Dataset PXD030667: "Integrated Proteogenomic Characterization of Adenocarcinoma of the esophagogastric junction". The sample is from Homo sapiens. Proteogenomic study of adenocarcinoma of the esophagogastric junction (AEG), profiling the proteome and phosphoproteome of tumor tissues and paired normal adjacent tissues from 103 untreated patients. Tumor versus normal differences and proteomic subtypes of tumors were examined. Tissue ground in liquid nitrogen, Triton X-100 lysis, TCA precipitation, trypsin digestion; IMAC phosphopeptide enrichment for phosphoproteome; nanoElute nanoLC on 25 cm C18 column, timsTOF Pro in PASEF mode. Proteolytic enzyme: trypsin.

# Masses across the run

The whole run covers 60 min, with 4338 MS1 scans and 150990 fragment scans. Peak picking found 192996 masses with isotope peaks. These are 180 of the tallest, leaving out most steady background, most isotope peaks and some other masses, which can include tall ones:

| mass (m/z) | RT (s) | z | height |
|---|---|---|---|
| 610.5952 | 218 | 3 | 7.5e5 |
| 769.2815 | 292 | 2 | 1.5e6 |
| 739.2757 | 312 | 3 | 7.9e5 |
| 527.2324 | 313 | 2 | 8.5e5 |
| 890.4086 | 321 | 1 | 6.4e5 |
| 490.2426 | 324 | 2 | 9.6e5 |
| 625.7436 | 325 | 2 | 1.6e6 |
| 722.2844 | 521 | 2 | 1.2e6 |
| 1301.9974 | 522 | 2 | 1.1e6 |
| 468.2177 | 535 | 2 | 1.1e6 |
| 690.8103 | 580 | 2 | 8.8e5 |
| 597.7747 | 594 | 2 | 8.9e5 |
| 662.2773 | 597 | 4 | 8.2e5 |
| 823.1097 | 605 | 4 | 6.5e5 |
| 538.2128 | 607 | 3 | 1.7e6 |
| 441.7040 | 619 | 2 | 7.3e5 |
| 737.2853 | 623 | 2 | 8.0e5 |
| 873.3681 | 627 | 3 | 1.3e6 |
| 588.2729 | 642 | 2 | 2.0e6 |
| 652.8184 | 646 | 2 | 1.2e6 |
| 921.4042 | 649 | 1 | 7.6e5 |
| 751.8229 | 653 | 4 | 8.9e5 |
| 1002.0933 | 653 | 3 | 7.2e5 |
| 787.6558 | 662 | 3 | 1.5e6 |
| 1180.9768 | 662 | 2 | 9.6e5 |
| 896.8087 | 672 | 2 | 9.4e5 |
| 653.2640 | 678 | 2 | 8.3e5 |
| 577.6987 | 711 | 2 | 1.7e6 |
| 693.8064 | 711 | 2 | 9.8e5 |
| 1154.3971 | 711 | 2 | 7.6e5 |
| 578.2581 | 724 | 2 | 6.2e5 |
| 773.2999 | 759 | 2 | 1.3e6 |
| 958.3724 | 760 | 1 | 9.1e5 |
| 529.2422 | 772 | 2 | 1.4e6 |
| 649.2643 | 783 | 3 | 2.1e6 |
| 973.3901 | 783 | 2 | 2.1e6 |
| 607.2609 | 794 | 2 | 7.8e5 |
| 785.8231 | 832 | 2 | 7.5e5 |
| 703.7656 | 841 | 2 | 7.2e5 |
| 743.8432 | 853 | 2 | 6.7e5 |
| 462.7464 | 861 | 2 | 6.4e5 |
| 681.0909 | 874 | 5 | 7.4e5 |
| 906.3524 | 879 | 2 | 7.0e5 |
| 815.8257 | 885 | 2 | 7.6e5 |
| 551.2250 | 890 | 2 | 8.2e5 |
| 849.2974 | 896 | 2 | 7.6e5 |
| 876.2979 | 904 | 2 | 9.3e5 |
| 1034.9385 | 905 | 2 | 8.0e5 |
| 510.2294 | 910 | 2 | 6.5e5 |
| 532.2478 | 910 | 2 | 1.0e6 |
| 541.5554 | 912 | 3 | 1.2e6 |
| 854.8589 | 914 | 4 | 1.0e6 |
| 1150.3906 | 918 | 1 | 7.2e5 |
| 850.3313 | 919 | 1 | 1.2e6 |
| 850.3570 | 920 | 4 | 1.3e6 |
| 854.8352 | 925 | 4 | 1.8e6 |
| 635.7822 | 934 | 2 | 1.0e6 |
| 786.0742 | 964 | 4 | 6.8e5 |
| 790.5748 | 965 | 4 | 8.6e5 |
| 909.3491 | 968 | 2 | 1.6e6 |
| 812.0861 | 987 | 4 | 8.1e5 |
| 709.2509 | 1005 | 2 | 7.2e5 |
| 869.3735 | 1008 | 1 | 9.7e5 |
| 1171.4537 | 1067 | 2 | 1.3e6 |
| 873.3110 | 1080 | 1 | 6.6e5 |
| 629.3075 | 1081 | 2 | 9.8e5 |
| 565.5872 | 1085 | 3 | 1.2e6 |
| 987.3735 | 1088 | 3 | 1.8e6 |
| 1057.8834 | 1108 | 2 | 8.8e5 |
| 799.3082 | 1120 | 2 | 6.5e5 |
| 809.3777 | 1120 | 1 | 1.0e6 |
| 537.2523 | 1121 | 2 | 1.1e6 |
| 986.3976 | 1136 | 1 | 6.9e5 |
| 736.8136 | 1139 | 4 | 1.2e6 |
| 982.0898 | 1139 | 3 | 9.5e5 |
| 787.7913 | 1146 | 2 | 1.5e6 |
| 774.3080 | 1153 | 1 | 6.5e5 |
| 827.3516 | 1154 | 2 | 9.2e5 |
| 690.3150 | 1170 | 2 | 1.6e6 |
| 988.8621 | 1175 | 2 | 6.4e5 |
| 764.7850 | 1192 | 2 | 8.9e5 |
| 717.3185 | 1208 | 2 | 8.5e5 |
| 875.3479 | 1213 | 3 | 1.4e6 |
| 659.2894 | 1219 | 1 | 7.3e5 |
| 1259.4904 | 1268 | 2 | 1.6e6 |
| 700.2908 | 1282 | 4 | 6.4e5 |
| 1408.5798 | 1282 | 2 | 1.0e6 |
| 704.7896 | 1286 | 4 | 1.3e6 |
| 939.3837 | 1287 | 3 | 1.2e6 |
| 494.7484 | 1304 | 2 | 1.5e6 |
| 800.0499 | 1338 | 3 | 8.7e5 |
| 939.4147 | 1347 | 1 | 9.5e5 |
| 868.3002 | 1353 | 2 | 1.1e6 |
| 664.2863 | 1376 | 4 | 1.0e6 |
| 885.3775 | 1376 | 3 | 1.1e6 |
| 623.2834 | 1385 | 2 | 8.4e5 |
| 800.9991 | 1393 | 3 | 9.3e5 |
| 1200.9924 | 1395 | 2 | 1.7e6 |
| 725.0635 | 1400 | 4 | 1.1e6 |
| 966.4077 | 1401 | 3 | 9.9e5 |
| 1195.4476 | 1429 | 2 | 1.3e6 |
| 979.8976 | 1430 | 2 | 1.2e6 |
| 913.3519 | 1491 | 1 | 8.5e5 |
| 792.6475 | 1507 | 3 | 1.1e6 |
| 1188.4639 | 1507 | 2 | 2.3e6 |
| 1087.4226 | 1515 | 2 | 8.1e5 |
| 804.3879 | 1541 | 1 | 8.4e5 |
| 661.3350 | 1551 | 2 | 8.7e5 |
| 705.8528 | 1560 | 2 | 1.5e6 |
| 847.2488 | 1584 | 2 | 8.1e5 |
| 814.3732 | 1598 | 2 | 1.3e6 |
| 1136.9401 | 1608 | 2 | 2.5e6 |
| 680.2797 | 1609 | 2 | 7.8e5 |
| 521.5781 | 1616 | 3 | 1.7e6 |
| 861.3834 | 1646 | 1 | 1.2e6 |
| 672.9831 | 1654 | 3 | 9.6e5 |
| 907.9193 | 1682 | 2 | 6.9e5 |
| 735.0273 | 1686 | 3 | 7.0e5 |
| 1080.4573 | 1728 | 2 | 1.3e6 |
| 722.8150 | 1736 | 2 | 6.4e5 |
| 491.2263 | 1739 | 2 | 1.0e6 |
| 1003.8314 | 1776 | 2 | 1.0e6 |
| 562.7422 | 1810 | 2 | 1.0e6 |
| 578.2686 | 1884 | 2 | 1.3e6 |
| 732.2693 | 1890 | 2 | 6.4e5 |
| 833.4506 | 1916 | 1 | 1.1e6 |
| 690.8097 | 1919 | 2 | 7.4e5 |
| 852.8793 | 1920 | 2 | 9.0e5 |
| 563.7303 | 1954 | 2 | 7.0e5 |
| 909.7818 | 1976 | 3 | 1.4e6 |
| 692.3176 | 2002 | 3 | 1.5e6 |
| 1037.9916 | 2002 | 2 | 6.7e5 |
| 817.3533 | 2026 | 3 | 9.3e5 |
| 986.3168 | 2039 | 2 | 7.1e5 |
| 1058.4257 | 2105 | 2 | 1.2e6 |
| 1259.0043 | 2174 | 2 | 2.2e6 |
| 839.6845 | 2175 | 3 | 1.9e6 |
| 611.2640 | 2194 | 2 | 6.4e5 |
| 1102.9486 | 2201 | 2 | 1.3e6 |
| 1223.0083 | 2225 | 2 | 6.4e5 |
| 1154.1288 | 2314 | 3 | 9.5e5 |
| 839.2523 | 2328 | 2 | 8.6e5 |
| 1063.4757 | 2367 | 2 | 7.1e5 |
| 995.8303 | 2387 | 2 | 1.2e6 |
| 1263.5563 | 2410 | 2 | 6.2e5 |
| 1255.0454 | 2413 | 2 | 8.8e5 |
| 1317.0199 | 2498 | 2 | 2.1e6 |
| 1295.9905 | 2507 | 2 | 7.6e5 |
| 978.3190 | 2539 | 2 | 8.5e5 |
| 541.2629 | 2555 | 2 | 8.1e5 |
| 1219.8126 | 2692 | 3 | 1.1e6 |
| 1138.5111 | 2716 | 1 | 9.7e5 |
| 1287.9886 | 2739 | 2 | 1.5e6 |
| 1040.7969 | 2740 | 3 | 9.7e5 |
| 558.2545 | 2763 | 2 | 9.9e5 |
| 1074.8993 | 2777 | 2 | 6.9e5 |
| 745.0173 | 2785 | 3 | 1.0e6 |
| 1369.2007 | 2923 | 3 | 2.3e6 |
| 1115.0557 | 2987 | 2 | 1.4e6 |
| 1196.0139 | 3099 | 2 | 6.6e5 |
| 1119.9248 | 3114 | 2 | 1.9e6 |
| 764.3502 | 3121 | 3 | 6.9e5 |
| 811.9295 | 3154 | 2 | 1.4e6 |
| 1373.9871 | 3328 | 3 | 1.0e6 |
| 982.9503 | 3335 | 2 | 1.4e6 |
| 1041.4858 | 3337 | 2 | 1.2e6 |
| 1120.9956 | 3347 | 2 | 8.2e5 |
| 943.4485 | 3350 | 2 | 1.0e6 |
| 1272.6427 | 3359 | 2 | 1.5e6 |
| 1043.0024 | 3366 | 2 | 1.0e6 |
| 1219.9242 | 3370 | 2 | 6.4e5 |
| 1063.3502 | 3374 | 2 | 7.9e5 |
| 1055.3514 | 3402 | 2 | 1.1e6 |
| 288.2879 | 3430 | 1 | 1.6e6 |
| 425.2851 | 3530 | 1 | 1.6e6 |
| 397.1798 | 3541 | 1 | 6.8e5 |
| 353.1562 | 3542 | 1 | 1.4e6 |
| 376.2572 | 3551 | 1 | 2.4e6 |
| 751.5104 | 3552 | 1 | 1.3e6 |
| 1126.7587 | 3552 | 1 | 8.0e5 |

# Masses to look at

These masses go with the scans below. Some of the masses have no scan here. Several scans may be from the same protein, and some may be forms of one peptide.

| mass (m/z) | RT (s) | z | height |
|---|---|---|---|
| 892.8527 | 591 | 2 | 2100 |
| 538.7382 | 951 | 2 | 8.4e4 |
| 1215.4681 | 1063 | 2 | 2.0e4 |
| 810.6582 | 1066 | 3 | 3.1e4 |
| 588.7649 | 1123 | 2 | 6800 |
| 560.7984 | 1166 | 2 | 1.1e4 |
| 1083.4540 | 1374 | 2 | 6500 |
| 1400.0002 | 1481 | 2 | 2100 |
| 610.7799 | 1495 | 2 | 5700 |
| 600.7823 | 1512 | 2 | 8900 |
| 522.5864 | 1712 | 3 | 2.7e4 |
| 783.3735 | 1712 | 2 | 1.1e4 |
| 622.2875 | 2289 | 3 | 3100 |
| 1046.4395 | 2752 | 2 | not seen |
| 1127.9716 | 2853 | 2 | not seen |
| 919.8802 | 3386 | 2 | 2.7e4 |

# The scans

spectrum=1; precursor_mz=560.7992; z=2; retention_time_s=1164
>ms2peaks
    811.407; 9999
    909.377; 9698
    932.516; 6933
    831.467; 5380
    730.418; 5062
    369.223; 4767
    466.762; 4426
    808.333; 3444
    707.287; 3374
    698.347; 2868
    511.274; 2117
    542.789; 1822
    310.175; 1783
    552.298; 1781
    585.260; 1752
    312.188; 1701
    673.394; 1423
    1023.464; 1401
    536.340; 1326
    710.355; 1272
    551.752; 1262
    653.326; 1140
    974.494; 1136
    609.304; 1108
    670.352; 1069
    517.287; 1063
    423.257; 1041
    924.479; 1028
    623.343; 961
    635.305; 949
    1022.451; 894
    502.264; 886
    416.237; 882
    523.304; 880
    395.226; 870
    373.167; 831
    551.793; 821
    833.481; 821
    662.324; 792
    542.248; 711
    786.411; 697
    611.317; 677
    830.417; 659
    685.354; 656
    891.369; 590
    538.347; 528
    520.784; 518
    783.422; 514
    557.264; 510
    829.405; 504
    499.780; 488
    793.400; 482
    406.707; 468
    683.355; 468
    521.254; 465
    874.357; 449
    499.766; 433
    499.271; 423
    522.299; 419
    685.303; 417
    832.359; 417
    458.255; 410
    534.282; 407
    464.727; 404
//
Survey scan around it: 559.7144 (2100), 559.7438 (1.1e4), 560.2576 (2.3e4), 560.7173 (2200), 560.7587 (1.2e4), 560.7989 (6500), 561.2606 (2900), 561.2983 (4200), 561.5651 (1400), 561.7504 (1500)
Labelled peaks: 310.175 (y2); 373.167 (b4-H2O); 416.237 (y7^2+); 423.257 (y3); 458.255 (y8-NH3^2+); 466.762 (y8^2+); 517.287 (y9^2+); 536.340 (y4); 551.793 (precursor-H2O^2+); 557.264 (a6); 585.260 (b6); 670.352 (a7); 673.394 (y5); 698.347 (b7); 730.418 (y6); 831.467 (y7); 932.516 (y8); 974.494 (b9)
Putative peptide: STTTGHLIYK, secure
Source protein: Elongation factor 1-alpha 1 (EEF1A1, P68104) (or a close relative)

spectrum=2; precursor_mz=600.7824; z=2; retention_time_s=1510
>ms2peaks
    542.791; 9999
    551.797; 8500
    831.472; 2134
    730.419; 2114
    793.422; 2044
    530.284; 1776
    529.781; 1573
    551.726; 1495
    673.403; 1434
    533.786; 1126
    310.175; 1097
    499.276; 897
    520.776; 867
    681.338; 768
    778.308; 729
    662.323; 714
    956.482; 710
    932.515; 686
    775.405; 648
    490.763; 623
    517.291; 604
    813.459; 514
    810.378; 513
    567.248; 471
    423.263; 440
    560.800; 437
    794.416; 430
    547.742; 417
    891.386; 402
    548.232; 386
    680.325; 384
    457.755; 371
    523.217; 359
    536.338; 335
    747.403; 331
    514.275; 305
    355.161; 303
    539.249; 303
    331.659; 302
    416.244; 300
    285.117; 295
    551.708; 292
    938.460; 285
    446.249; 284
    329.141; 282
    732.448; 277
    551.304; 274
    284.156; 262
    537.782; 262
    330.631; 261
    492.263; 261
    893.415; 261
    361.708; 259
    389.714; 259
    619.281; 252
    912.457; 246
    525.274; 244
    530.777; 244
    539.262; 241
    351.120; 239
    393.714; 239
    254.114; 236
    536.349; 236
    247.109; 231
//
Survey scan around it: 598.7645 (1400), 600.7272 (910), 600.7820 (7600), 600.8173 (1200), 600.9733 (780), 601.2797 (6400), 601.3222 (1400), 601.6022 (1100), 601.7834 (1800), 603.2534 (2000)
Relative to scan 1, this peptide measures about 79.97 Da heavier. Recurring here: that scan's y3, y4, y5, y6, y7, y7^2+, y8 and y9^2+. Shifted by that mass: that scan's b7 to 778.308.
Labelled peaks: 310.175 (y2); 416.244 (y7^2+); 423.263 (y3); 457.755 (y8-H2O^2+); 517.291 (y9^2+); 536.349 (y4); 551.797 (precursor-H3PO4^2+); 567.248 (b6-H3PO4); 673.403 (y5); 680.325 (b7-H3PO4); 730.419 (y6); 778.308 (b7); 793.422 (b8-H3PO4); 813.459 (y7-H2O); 831.472 (y7); 891.386 (b8); 932.515 (y8); 956.482 (b9-H3PO4)
Putative peptide: S[Phospho]TTTGHLIYK, probable; alternatively ST[Phospho]TTGHLIYK, outside chance
The site of the modification is ambiguous.
Source protein: Elongation factor 1-alpha 1 (EEF1A1, P68104) (or a close relative)

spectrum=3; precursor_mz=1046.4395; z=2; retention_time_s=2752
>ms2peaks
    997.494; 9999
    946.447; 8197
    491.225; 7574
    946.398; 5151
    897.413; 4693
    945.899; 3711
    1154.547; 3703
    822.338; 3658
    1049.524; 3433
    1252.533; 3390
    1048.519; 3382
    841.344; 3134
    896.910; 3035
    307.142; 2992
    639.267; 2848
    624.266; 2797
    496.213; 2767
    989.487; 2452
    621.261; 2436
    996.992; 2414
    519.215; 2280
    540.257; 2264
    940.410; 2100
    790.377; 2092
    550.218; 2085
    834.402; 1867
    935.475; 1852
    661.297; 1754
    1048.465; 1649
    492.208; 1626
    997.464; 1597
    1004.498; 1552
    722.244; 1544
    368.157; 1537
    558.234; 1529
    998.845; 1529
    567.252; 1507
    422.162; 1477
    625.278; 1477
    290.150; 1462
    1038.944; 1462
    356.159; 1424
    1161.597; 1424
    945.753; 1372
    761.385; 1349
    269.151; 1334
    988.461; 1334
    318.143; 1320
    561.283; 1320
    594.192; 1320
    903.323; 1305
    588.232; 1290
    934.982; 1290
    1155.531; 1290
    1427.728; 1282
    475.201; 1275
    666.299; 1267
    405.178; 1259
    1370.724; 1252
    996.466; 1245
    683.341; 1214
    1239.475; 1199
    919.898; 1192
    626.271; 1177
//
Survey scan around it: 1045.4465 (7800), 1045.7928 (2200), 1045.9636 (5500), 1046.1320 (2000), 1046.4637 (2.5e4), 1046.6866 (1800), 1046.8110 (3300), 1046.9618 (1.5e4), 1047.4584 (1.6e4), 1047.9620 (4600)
Labelled peaks: 307.142 (y2); 318.143 (int PGY); 356.159 (b4); 491.225 (y4); 492.208 (int PGYSS); 519.215 (b5); 588.232 (b6-H2O); 790.377 (y7); 822.338 (b8-H2O); 896.910 (y17-H3PO4^2+); 897.413 (y17-H3PO4^2+ isotope); 945.899 (y17^2+); 946.398 (y17^2+ isotope); 988.461 (y9); 997.464 (precursor-H3PO4^2+); 1154.547 (y11-H3PO4); 1252.533 (y11)
Putative peptide: SNPGYSSFPS[Phospho]PTGLEPSC[Carbamidomethyl]K, probable
Source protein: E3 ubiquitin-protein ligase rififylin (RFFL, Q8WZ73)

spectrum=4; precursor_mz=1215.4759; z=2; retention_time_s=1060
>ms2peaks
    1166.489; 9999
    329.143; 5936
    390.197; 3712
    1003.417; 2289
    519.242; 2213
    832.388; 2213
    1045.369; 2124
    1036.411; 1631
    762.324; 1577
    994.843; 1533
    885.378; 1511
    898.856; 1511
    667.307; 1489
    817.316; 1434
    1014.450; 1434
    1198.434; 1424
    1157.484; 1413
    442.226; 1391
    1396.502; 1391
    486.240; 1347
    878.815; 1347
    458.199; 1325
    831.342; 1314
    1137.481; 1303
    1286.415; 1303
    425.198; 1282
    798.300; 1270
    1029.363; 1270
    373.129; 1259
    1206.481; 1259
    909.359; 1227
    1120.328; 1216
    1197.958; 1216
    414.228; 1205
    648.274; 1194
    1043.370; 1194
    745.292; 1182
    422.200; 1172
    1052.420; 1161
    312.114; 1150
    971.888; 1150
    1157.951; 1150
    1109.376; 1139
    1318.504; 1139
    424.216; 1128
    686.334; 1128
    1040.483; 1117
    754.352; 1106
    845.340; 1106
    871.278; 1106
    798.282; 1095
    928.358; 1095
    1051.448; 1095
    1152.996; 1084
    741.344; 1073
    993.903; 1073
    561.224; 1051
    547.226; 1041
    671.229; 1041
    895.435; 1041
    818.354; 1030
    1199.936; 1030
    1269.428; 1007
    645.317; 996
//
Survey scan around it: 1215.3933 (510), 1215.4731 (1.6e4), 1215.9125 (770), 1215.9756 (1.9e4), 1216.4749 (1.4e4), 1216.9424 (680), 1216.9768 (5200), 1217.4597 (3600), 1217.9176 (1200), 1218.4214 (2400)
Labelled peaks: 312.114 (b3-NH3); 329.143 (b3); 390.197 (y3); 424.216 (b4-H2O); 425.198 (b4-NH3); 442.226 (b4); 519.242 (y4); 648.274 (y5); 667.307 (b6-H2O); 745.292 (y6-NH3); 762.324 (y6); 831.342 (y7-H3PO4); 885.378 (b8); 971.888 (b17-H3PO4^2+); 994.843 (y16^2+); 1014.450 (b9); 1036.411 (b18-H3PO4^2+); 1166.489 (precursor-H3PO4^2+); 1206.481 (precursor-H2O^2+)
Putative peptide: AEQLQDAEEEKDDS[Phospho]NEEENK, secure
Source protein: Thioredoxin-related transmembrane protein 4 (TMX4, Q9H1E5)

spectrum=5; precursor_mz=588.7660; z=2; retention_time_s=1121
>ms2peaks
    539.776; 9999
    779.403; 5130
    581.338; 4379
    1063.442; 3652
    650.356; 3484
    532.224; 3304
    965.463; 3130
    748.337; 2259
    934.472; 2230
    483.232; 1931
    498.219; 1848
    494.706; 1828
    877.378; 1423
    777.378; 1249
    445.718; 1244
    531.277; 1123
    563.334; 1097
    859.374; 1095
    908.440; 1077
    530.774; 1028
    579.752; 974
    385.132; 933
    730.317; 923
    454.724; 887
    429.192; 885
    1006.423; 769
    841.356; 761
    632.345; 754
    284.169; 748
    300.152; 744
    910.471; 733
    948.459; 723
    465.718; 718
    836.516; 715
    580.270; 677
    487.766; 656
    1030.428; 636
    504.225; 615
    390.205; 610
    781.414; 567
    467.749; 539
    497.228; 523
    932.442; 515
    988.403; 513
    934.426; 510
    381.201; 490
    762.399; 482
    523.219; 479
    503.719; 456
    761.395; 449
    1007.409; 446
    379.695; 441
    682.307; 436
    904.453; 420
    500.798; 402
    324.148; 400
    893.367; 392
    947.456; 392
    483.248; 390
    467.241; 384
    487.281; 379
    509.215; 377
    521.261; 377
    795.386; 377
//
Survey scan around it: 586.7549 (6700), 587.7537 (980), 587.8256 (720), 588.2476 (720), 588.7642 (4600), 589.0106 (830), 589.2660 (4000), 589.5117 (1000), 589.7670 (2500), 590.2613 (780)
Labelled peaks: 284.169 (y2); 300.152 (b3); 390.205 (y7-H3PO4^2+); 429.192 (b4); 454.724 (y8-H3PO4^2+); 483.232 (y9-H3PO4^2+); 494.706 (y8-H2O^2+); 498.219 (b5-H3PO4); 503.719 (y8^2+); 523.219 (y9-H2O^2+); 532.224 (y9^2+); 539.776 (precursor-H3PO4^2+); 563.334 (y5-H2O); 579.752 (precursor-H2O^2+); 581.338 (y5); 650.356 (y6-H3PO4); 682.307 (b7-H3PO4); 730.317 (y6-H2O); 748.337 (y6); 779.403 (y7-H3PO4); 795.386 (b8-H3PO4); 859.374 (y7-H2O); 877.378 (y7); 893.367 (b8); 908.440 (y8-H3PO4); 932.442 (b9-H3PO4); 965.463 (y9-H3PO4); 988.403 (y8-H2O); 1006.423 (y8); 1030.428 (b9); 1063.442 (y9)
Putative peptide: LGEES[Phospho]PSLHK, secure
Source protein: tRNA-dihydrouridine(20) synthase [NAD(P)+]-like (DUS2, Q9NX74)

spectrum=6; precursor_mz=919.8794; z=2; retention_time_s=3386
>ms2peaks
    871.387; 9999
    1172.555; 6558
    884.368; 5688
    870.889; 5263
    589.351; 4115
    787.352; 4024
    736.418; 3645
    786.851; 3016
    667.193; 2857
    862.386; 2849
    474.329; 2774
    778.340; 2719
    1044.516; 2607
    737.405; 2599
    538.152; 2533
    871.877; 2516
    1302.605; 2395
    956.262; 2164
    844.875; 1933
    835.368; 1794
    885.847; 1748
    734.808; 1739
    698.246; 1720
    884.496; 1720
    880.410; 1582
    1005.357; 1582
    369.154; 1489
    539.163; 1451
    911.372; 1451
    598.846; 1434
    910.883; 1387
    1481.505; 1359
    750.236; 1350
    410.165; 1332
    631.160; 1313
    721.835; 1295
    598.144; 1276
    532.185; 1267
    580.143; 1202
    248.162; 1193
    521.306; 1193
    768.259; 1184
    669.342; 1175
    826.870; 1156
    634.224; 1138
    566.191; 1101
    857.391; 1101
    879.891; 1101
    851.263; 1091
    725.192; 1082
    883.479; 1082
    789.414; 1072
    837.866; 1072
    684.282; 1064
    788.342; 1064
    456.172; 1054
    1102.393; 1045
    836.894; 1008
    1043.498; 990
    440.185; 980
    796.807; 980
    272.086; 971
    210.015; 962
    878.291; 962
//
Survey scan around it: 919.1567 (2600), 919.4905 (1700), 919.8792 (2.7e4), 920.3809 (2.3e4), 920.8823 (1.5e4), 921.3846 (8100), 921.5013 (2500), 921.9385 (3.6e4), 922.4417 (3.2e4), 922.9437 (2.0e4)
Labelled peaks: 248.162 (y2); 410.165 (int FFD); 474.329 (y4); 538.152 (b5); 566.191 (int EEC[Carbamidomethyl]F); 589.351 (y5); 667.193 (b6); 725.192 (int PSS[Phospho]DEE); 736.418 (y6); 786.851 (y13-H3PO4^2+); 787.352 (y13-H3PO4^2+ isotope); 835.368 (y14-H3PO4^2+); 870.889 (precursor-H3PO4^2+); 871.387 (precursor-H3PO4^2+ isotope); 883.479 (y7); 884.368 (y14^2+); 910.883 (precursor-H2O^2+); 911.372 (precursor-NH3^2+); 956.262 (b8); 1005.357 (b9-H3PO4); 1172.555 (y9)
Putative peptide: APSS[Phospho]DEEC[Carbamidomethyl]FFDLLTK, probable; alternatively APS[Phospho]SDEEC[Carbamidomethyl]FFDLLTK, outside chance
The site of the modification is ambiguous.
Source protein: G-protein-signaling modulator 1 (GPSM1, Q86YR5)

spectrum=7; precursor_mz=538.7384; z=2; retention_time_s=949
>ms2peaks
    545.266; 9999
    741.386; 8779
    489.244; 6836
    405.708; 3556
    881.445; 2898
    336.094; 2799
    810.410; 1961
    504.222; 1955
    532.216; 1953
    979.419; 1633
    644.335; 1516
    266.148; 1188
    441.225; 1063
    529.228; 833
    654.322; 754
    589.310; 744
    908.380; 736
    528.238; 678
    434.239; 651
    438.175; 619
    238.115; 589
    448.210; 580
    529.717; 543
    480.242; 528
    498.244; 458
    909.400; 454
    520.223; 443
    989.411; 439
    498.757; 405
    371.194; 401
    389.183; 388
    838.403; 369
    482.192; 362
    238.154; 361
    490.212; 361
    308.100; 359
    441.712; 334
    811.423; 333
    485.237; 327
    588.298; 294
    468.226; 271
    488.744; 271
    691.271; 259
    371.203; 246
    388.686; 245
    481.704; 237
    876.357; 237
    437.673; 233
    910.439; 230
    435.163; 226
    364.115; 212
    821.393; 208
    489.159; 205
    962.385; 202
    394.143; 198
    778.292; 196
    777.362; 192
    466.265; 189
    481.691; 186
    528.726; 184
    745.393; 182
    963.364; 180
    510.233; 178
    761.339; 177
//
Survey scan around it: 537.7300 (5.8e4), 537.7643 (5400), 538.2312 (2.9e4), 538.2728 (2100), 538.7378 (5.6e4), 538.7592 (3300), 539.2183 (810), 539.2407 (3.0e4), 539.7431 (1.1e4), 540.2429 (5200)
Labelled peaks: 238.115 (b3-H3PO4); 308.100 (a3); 336.094 (b3); 371.194 (y7^2+); 405.708 (y8-H3PO4^2+); 434.239 (b5-H3PO4); 435.163 (int AS[Phospho]PV); 441.225 (y9-H3PO4^2+); 448.210 (y4); 481.704 (y9-NH3^2+); 490.212 (y9^2+); 504.222 (a5); 528.238 (y5-NH3); 532.216 (b5); 545.266 (y5); 644.335 (y6); 741.386 (y7); 810.410 (y8-H3PO4); 881.445 (y9-H3PO4); 908.380 (y8); 962.385 (y9-NH3); 979.419 (y9)
Putative peptide: PAS[Phospho]PVPGSER, secure
Source protein: GAS2-like protein 1 (GAS2L1, Q99501)

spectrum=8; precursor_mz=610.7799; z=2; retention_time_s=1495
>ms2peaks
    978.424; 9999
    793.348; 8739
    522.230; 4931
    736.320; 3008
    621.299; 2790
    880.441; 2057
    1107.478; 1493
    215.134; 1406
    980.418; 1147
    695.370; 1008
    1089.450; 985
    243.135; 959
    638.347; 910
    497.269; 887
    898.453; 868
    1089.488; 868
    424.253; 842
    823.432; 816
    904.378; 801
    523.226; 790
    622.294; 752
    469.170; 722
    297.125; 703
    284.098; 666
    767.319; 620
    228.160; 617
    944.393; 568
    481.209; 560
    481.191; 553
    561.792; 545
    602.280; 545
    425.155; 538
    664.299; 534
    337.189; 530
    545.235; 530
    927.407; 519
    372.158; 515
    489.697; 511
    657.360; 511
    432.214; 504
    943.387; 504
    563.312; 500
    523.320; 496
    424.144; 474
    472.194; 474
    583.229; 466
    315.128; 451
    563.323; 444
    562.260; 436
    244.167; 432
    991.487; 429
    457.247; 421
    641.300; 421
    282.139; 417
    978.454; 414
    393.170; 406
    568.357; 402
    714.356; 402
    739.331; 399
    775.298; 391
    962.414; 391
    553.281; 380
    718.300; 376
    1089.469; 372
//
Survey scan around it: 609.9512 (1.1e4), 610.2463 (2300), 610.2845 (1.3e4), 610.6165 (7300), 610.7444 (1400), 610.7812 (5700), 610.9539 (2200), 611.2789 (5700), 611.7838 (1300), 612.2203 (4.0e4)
Labelled peaks: 243.135 (b2); 244.167 (y2); 315.128 (int EGQ); 424.253 (y4-H3PO4); 481.209 (y9-NH3^2+); 522.230 (y4); 523.320 (y5-H3PO4); 545.235 (y10-H2O^2+); 561.792 (precursor-H3PO4^2+); 583.229 (b6-NH3); 602.280 (precursor-NH3^2+); 621.299 (y5); 638.347 (y6-H3PO4); 695.370 (y7-H3PO4); 736.320 (y6); 793.348 (y7); 823.432 (y8-H3PO4); 880.441 (y9-H3PO4); 904.378 (y8-NH3); 978.424 (y9); 1089.469 (y10-H2O); 1107.478 (y10)
Putative peptide: LEGQGDVPT[Phospho]PK, secure
Source protein: Protein SGT1 homolog (SUGT1, Q9Y2Z0)

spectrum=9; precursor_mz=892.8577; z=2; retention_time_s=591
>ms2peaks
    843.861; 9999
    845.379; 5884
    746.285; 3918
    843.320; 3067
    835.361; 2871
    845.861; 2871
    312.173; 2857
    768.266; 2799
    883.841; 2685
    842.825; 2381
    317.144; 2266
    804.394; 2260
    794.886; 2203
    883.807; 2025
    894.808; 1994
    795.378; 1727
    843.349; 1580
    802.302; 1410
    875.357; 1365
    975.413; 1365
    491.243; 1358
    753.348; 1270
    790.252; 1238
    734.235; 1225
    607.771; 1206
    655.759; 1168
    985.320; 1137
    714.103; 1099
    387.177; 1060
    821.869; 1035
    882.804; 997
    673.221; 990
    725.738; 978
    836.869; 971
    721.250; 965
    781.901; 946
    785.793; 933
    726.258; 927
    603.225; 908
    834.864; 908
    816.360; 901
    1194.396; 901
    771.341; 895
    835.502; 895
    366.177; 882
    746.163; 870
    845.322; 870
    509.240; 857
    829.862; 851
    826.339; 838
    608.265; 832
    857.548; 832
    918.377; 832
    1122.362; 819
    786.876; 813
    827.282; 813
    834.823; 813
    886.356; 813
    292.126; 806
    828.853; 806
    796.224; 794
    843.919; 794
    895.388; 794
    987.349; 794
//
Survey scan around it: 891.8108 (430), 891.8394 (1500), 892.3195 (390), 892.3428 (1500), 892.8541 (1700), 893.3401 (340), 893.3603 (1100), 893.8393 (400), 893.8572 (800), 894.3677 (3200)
Labelled peaks: 312.173 (y2); 317.144 (b4); 607.771 (y11^2+); 721.250 (b8-H2O); 726.258 (y13-NH3^2+); 843.861 (precursor-H3PO4^2+); 883.841 (precursor-H2O^2+); 918.377 (y7); 975.413 (y8)
Putative peptide: SSAASS[Phospho]PAAGRS[Phospho]PADHR, favoured; alternatively SSAAS[Phospho]SPAAGRS[Phospho]PADHR, outside chance; alternatively S[Phospho]SAASSPAAGRS[Phospho]PADHR, outside chance
The site of the modification is ambiguous.
Source protein: Transcription factor SOX-4 (SOX4, Q06945)

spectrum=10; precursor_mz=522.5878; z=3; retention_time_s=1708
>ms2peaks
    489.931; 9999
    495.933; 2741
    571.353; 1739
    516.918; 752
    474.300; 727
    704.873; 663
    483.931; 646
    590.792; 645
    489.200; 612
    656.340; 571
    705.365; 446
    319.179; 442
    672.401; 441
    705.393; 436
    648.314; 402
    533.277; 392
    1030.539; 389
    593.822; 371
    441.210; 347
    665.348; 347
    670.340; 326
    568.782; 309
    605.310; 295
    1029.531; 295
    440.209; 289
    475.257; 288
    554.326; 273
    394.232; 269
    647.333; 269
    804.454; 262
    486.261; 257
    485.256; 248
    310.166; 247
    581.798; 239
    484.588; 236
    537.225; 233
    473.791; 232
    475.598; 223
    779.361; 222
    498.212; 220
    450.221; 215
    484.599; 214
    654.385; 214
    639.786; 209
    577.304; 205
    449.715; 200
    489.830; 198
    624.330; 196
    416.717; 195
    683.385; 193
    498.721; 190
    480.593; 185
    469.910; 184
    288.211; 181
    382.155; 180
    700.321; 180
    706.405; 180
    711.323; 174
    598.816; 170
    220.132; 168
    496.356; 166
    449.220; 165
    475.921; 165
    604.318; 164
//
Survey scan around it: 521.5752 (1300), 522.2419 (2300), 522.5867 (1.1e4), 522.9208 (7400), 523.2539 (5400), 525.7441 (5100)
Labelled peaks: 220.132 (b4-H3PO4^2+); 449.220 (b8-H3PO4^2+); 474.300 (y4); 489.200 (b8-H2O^2+); 489.931 (precursor-H3PO4^3+); 498.212 (b8^2+); 516.918 (precursor-NH3^3+); 537.225 (b4); 554.326 (y5-NH3); 571.353 (y5); 590.792 (b11-H3PO4^2+); 639.786 (b11^2+); 647.333 (b12-H3PO4^2+); 654.385 (y6-H2O); 656.340 (y12-H3PO4^2+); 665.348 (b6-H3PO4); 672.401 (y6); 1029.531 (y9)
Putative peptide: RGS[Phospho]RPEMTPVSLR, secure
Source protein: GAS2-like protein 1 (GAS2L1, Q99501)

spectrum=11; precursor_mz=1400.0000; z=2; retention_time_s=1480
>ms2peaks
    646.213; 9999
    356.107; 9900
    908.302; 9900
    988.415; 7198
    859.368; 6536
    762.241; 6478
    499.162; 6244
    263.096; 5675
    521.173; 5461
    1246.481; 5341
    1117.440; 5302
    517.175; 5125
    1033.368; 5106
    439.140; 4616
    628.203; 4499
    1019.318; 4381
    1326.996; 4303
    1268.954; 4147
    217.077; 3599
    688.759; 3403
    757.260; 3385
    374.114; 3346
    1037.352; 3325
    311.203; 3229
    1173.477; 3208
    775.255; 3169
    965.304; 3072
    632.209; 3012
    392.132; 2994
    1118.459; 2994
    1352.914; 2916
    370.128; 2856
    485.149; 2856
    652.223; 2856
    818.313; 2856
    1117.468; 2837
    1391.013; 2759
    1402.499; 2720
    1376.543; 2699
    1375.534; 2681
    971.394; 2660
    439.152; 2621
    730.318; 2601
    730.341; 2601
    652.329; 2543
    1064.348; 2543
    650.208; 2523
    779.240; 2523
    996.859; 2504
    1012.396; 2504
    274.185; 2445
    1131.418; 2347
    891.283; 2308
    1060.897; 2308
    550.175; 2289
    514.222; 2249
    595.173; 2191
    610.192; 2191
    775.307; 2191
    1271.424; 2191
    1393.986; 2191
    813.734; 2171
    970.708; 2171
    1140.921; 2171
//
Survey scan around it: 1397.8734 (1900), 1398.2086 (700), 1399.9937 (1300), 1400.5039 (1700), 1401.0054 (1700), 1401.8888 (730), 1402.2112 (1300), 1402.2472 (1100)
Labelled peaks: 374.114 (y3-H2O); 392.132 (y3); 517.175 (int EEEE); 521.173 (y4); 632.209 (y5-H2O); 650.208 (y5); 730.318 (b6); 859.368 (b7); 908.302 (y7); 971.394 (b8-NH3); 988.415 (b8); 1019.318 (y8-H2O); 1037.352 (y8); 1117.440 (b9); 1131.418 (b18-NH3^2+); 1246.481 (b10); 1268.954 (b20^2+); 1375.534 (b11); 1376.543 (b11 isotope); 1391.013 (precursor-H2O^2+)
Putative peptide: KVEEEDEEEEEEEEEEEEEEDE, secure
Source protein: High mobility group protein B3 (HMGB3, O15347)

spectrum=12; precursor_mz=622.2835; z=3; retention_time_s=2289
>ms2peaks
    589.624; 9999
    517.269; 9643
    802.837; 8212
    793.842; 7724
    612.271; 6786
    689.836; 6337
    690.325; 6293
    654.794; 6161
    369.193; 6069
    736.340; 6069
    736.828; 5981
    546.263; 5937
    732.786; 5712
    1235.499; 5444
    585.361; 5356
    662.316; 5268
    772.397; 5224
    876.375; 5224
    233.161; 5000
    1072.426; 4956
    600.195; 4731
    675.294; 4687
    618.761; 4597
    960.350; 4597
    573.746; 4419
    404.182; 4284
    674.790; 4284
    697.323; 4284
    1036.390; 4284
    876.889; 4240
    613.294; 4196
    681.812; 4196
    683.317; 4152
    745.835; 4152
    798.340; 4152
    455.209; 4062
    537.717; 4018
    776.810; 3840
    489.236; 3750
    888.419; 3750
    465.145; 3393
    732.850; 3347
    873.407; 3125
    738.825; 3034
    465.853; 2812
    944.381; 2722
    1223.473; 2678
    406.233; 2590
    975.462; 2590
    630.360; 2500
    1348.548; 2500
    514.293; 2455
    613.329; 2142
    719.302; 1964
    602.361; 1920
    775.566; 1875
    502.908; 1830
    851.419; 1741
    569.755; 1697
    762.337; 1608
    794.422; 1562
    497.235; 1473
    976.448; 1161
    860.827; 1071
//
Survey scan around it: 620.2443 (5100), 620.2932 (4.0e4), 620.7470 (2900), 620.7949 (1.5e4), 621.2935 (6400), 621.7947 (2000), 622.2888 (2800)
Labelled peaks: 233.161 (a2); 514.293 (y4-NH3); 517.269 (b4); 589.624 (precursor-H3PO4^3+); 602.361 (a5); 613.329 (b5-NH3); 630.360 (b5); 674.790 (y11^2+); 675.294 (y11^2+ isotope); 689.836 (y12-H3PO4^2+); 738.825 (y12^2+); 772.397 (y7-H3PO4); 793.842 (y13-H2O^2+); 802.837 (y13^2+); 876.375 (y14^2+); 1072.426 (y9); 1235.499 (y10)
Putative peptide: LFQQIYSDGS[Phospho]DEVKR, probable
Source protein: Protein SGT1 homolog (SUGT1, Q9Y2Z0)

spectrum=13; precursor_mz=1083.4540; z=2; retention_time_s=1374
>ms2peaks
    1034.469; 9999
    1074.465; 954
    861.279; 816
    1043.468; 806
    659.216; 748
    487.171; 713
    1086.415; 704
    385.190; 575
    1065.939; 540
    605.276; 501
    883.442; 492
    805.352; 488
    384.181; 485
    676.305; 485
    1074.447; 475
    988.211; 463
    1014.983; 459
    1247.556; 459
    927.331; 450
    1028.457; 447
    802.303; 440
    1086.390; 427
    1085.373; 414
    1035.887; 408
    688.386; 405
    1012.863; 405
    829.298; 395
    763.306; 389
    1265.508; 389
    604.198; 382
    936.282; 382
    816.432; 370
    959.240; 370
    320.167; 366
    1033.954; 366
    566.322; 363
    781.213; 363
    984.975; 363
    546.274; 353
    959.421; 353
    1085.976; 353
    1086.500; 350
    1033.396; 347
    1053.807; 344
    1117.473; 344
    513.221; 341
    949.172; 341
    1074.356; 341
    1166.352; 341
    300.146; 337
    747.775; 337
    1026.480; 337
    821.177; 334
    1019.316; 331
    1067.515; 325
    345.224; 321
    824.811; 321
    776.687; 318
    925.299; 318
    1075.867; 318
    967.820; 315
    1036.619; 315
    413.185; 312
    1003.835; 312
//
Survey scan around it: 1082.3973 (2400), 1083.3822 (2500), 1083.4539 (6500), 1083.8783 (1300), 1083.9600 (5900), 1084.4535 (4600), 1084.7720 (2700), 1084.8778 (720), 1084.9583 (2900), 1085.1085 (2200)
Labelled peaks: 320.167 (b2); 487.171 (b3); 659.216 (b5); 763.306 (b7-H3PO4); 861.279 (b7); 1034.469 (precursor-H3PO4^2+); 1074.447 (precursor-H2O^2+)
Putative peptide: RYS[Phospho]GDSDSSASSAQSGPLGTR, uncertain; alternatively RYSGDS[Phospho]DSSASSAQSGPLGTR, outside chance
The site of the modification is ambiguous.
Source protein: GAS2-like protein 1 (GAS2L1, Q99501), if the peptide is right

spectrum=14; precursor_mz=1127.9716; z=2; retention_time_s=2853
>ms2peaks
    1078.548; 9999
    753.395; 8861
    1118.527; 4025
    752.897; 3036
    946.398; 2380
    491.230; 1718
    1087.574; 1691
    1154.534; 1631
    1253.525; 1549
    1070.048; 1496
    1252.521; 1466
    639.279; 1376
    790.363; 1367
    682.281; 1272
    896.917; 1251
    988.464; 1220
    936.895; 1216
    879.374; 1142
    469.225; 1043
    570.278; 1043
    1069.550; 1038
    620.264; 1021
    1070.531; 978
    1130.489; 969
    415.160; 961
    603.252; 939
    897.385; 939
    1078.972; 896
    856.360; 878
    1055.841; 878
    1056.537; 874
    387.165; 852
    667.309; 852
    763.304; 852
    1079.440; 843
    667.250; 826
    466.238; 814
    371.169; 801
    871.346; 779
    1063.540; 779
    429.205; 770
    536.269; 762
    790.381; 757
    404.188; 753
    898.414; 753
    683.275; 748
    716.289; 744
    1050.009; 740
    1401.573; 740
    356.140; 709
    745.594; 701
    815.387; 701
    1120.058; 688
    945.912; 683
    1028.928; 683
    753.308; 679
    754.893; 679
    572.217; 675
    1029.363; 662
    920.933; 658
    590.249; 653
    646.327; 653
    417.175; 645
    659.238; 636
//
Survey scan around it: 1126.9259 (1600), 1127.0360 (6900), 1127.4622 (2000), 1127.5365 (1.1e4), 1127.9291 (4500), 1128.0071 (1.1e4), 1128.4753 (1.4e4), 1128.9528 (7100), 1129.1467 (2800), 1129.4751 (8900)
Relative to scan 3, this peptide measures about 163.06 Da heavier. Shared peaks include that scan's y4, y7, y9, y11 and y17^2+. Moved by the same mass: that scan's b5 to 682.281 (b6 here).
Labelled peaks: 491.230 (y4); 603.252 (y5-NH3); 620.264 (y5); 682.281 (b6); 790.381 (y7); 856.360 (b8); 896.917 (y17-H3PO4^2+); 897.385 (y16^2+); 936.895 (y17-H2O^2+); 945.912 (y17^2+); 988.464 (y9); 1078.972 (precursor-H3PO4^2+); 1154.534 (y11-H3PO4); 1252.521 (y11); 1253.525 (y11 isotope)
Putative peptide: YSNPGYSSFPS[Phospho]PTGLEPSC[Carbamidomethyl]K, probable
Source protein: E3 ubiquitin-protein ligase rififylin (RFFL, Q8WZ73)

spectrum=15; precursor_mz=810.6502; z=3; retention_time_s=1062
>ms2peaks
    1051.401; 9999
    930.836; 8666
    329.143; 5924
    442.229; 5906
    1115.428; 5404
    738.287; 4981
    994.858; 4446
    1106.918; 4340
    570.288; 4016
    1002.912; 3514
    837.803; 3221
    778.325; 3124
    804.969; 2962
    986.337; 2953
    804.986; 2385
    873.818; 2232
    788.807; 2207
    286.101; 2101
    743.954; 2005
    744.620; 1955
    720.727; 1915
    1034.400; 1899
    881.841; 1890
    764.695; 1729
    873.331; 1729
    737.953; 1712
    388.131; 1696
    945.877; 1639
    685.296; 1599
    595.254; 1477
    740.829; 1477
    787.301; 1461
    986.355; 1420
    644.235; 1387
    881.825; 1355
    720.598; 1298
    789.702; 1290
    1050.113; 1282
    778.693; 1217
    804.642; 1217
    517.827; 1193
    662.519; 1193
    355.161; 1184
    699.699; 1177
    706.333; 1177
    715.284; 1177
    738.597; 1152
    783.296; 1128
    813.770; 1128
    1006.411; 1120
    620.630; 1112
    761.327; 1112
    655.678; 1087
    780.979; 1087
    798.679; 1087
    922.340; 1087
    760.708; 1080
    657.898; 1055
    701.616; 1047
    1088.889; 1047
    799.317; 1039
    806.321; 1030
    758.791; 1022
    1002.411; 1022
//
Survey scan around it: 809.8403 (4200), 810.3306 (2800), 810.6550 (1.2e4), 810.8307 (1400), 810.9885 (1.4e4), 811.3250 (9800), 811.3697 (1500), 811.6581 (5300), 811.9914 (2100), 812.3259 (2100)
Same neutral mass as scan 4, at another charge and at about the same time. The peaks in common include that scan's b3, b4 and y16^2+.
Labelled peaks: 329.143 (b3); 388.131 (int EEE); 442.229 (b4); 570.288 (b5); 595.254 (y10-H3PO4^2+); 644.235 (y10^2+); 685.296 (b12-NH3^2+); 743.954 (y18^3+); 788.807 (y13-H3PO4^2+); 804.642 (precursor-H2O^3+); 804.986 (precursor-NH3^3+); 837.803 (y13^2+); 873.331 (y14^2+); 881.841 (y15-H3PO4^2+); 930.836 (y15^2+); 945.877 (y16-H3PO4^2+); 986.355 (y16-NH3^2+); 994.858 (y16^2+); 1002.411 (y17-H3PO4^2+); 1051.401 (y17^2+); 1106.918 (y18-NH3^2+); 1115.428 (y18^2+)
Putative peptide: AEQLQDAEEEKDDS[Phospho]NEEENK, probable
Source protein: Thioredoxin-related transmembrane protein 4 (TMX4, Q9H1E5)

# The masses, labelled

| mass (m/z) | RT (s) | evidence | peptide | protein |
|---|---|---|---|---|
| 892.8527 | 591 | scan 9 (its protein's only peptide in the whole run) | SSAASS[Phospho]PAAGRS[Phospho]PADHR (site uncertain) | SOX4 (rests on one peptide) |
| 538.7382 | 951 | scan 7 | PAS[Phospho]PVPGSER | GAS2L1 |
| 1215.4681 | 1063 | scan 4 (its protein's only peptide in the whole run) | AEQLQDAEEEKDDS[Phospho]NEEENK | TMX4 (rests on one peptide) |
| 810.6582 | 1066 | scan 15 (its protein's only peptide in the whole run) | AEQLQDAEEEKDDS[Phospho]NEEENK | TMX4 (rests on one peptide) |
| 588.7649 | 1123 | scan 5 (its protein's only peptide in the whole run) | LGEES[Phospho]PSLHK | DUS2 (rests on one peptide) |
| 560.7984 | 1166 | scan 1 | STTTGHLIYK | EEF1A1 (or a close relative) |
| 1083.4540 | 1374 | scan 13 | RYS[Phospho]GDSDSSASSAQSGPLGTR (uncertain) | GAS2L1, if the peptide is right |
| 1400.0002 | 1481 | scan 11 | KVEEEDEEEEEEEEEEEEEEDE | HMGB3 |
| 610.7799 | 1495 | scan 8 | LEGQGDVPT[Phospho]PK | SUGT1 |
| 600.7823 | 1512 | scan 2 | S[Phospho]TTTGHLIYK (site uncertain) | EEF1A1 (or a close relative) |
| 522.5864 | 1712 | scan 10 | RGS[Phospho]RPEMTPVSLR | GAS2L1 |
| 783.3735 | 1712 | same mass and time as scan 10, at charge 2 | RGS[Phospho]RPEMTPVSLR | GAS2L1 |
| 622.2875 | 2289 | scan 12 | LFQQIYSDGS[Phospho]DEVKR | SUGT1 |
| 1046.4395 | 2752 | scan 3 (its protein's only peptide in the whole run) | SNPGYSSFPS[Phospho]PTGLEPSC[Carbamidomethyl]K | RFFL (rests on one peptide) |
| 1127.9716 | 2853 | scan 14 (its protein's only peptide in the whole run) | YSNPGYSSFPS[Phospho]PTGLEPSC[Carbamidomethyl]K | RFFL (rests on one peptide) |
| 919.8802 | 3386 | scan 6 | APSS[Phospho]DEEC[Carbamidomethyl]FFDLLTK (site uncertain) | GPSM1 |

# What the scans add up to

- Scans 3 and 14: 2 peptides of E3 ubiquitin-protein ligase rififylin (RFFL, Q8WZ73). These scans cover residues 29-48 of its 363 residues.
- Scans 7 and 10: 2 peptides of GAS2-like protein 1 (GAS2L1, Q99501). These scans cover residues 304-326 of its 681 residues. Scan 13 may belong here too.
- Scans 8 and 12: 2 peptides of Protein SGT1 homolog (SUGT1, Q9Y2Z0). These scans cover residues 257-267 and 312-326 of its 365 residues.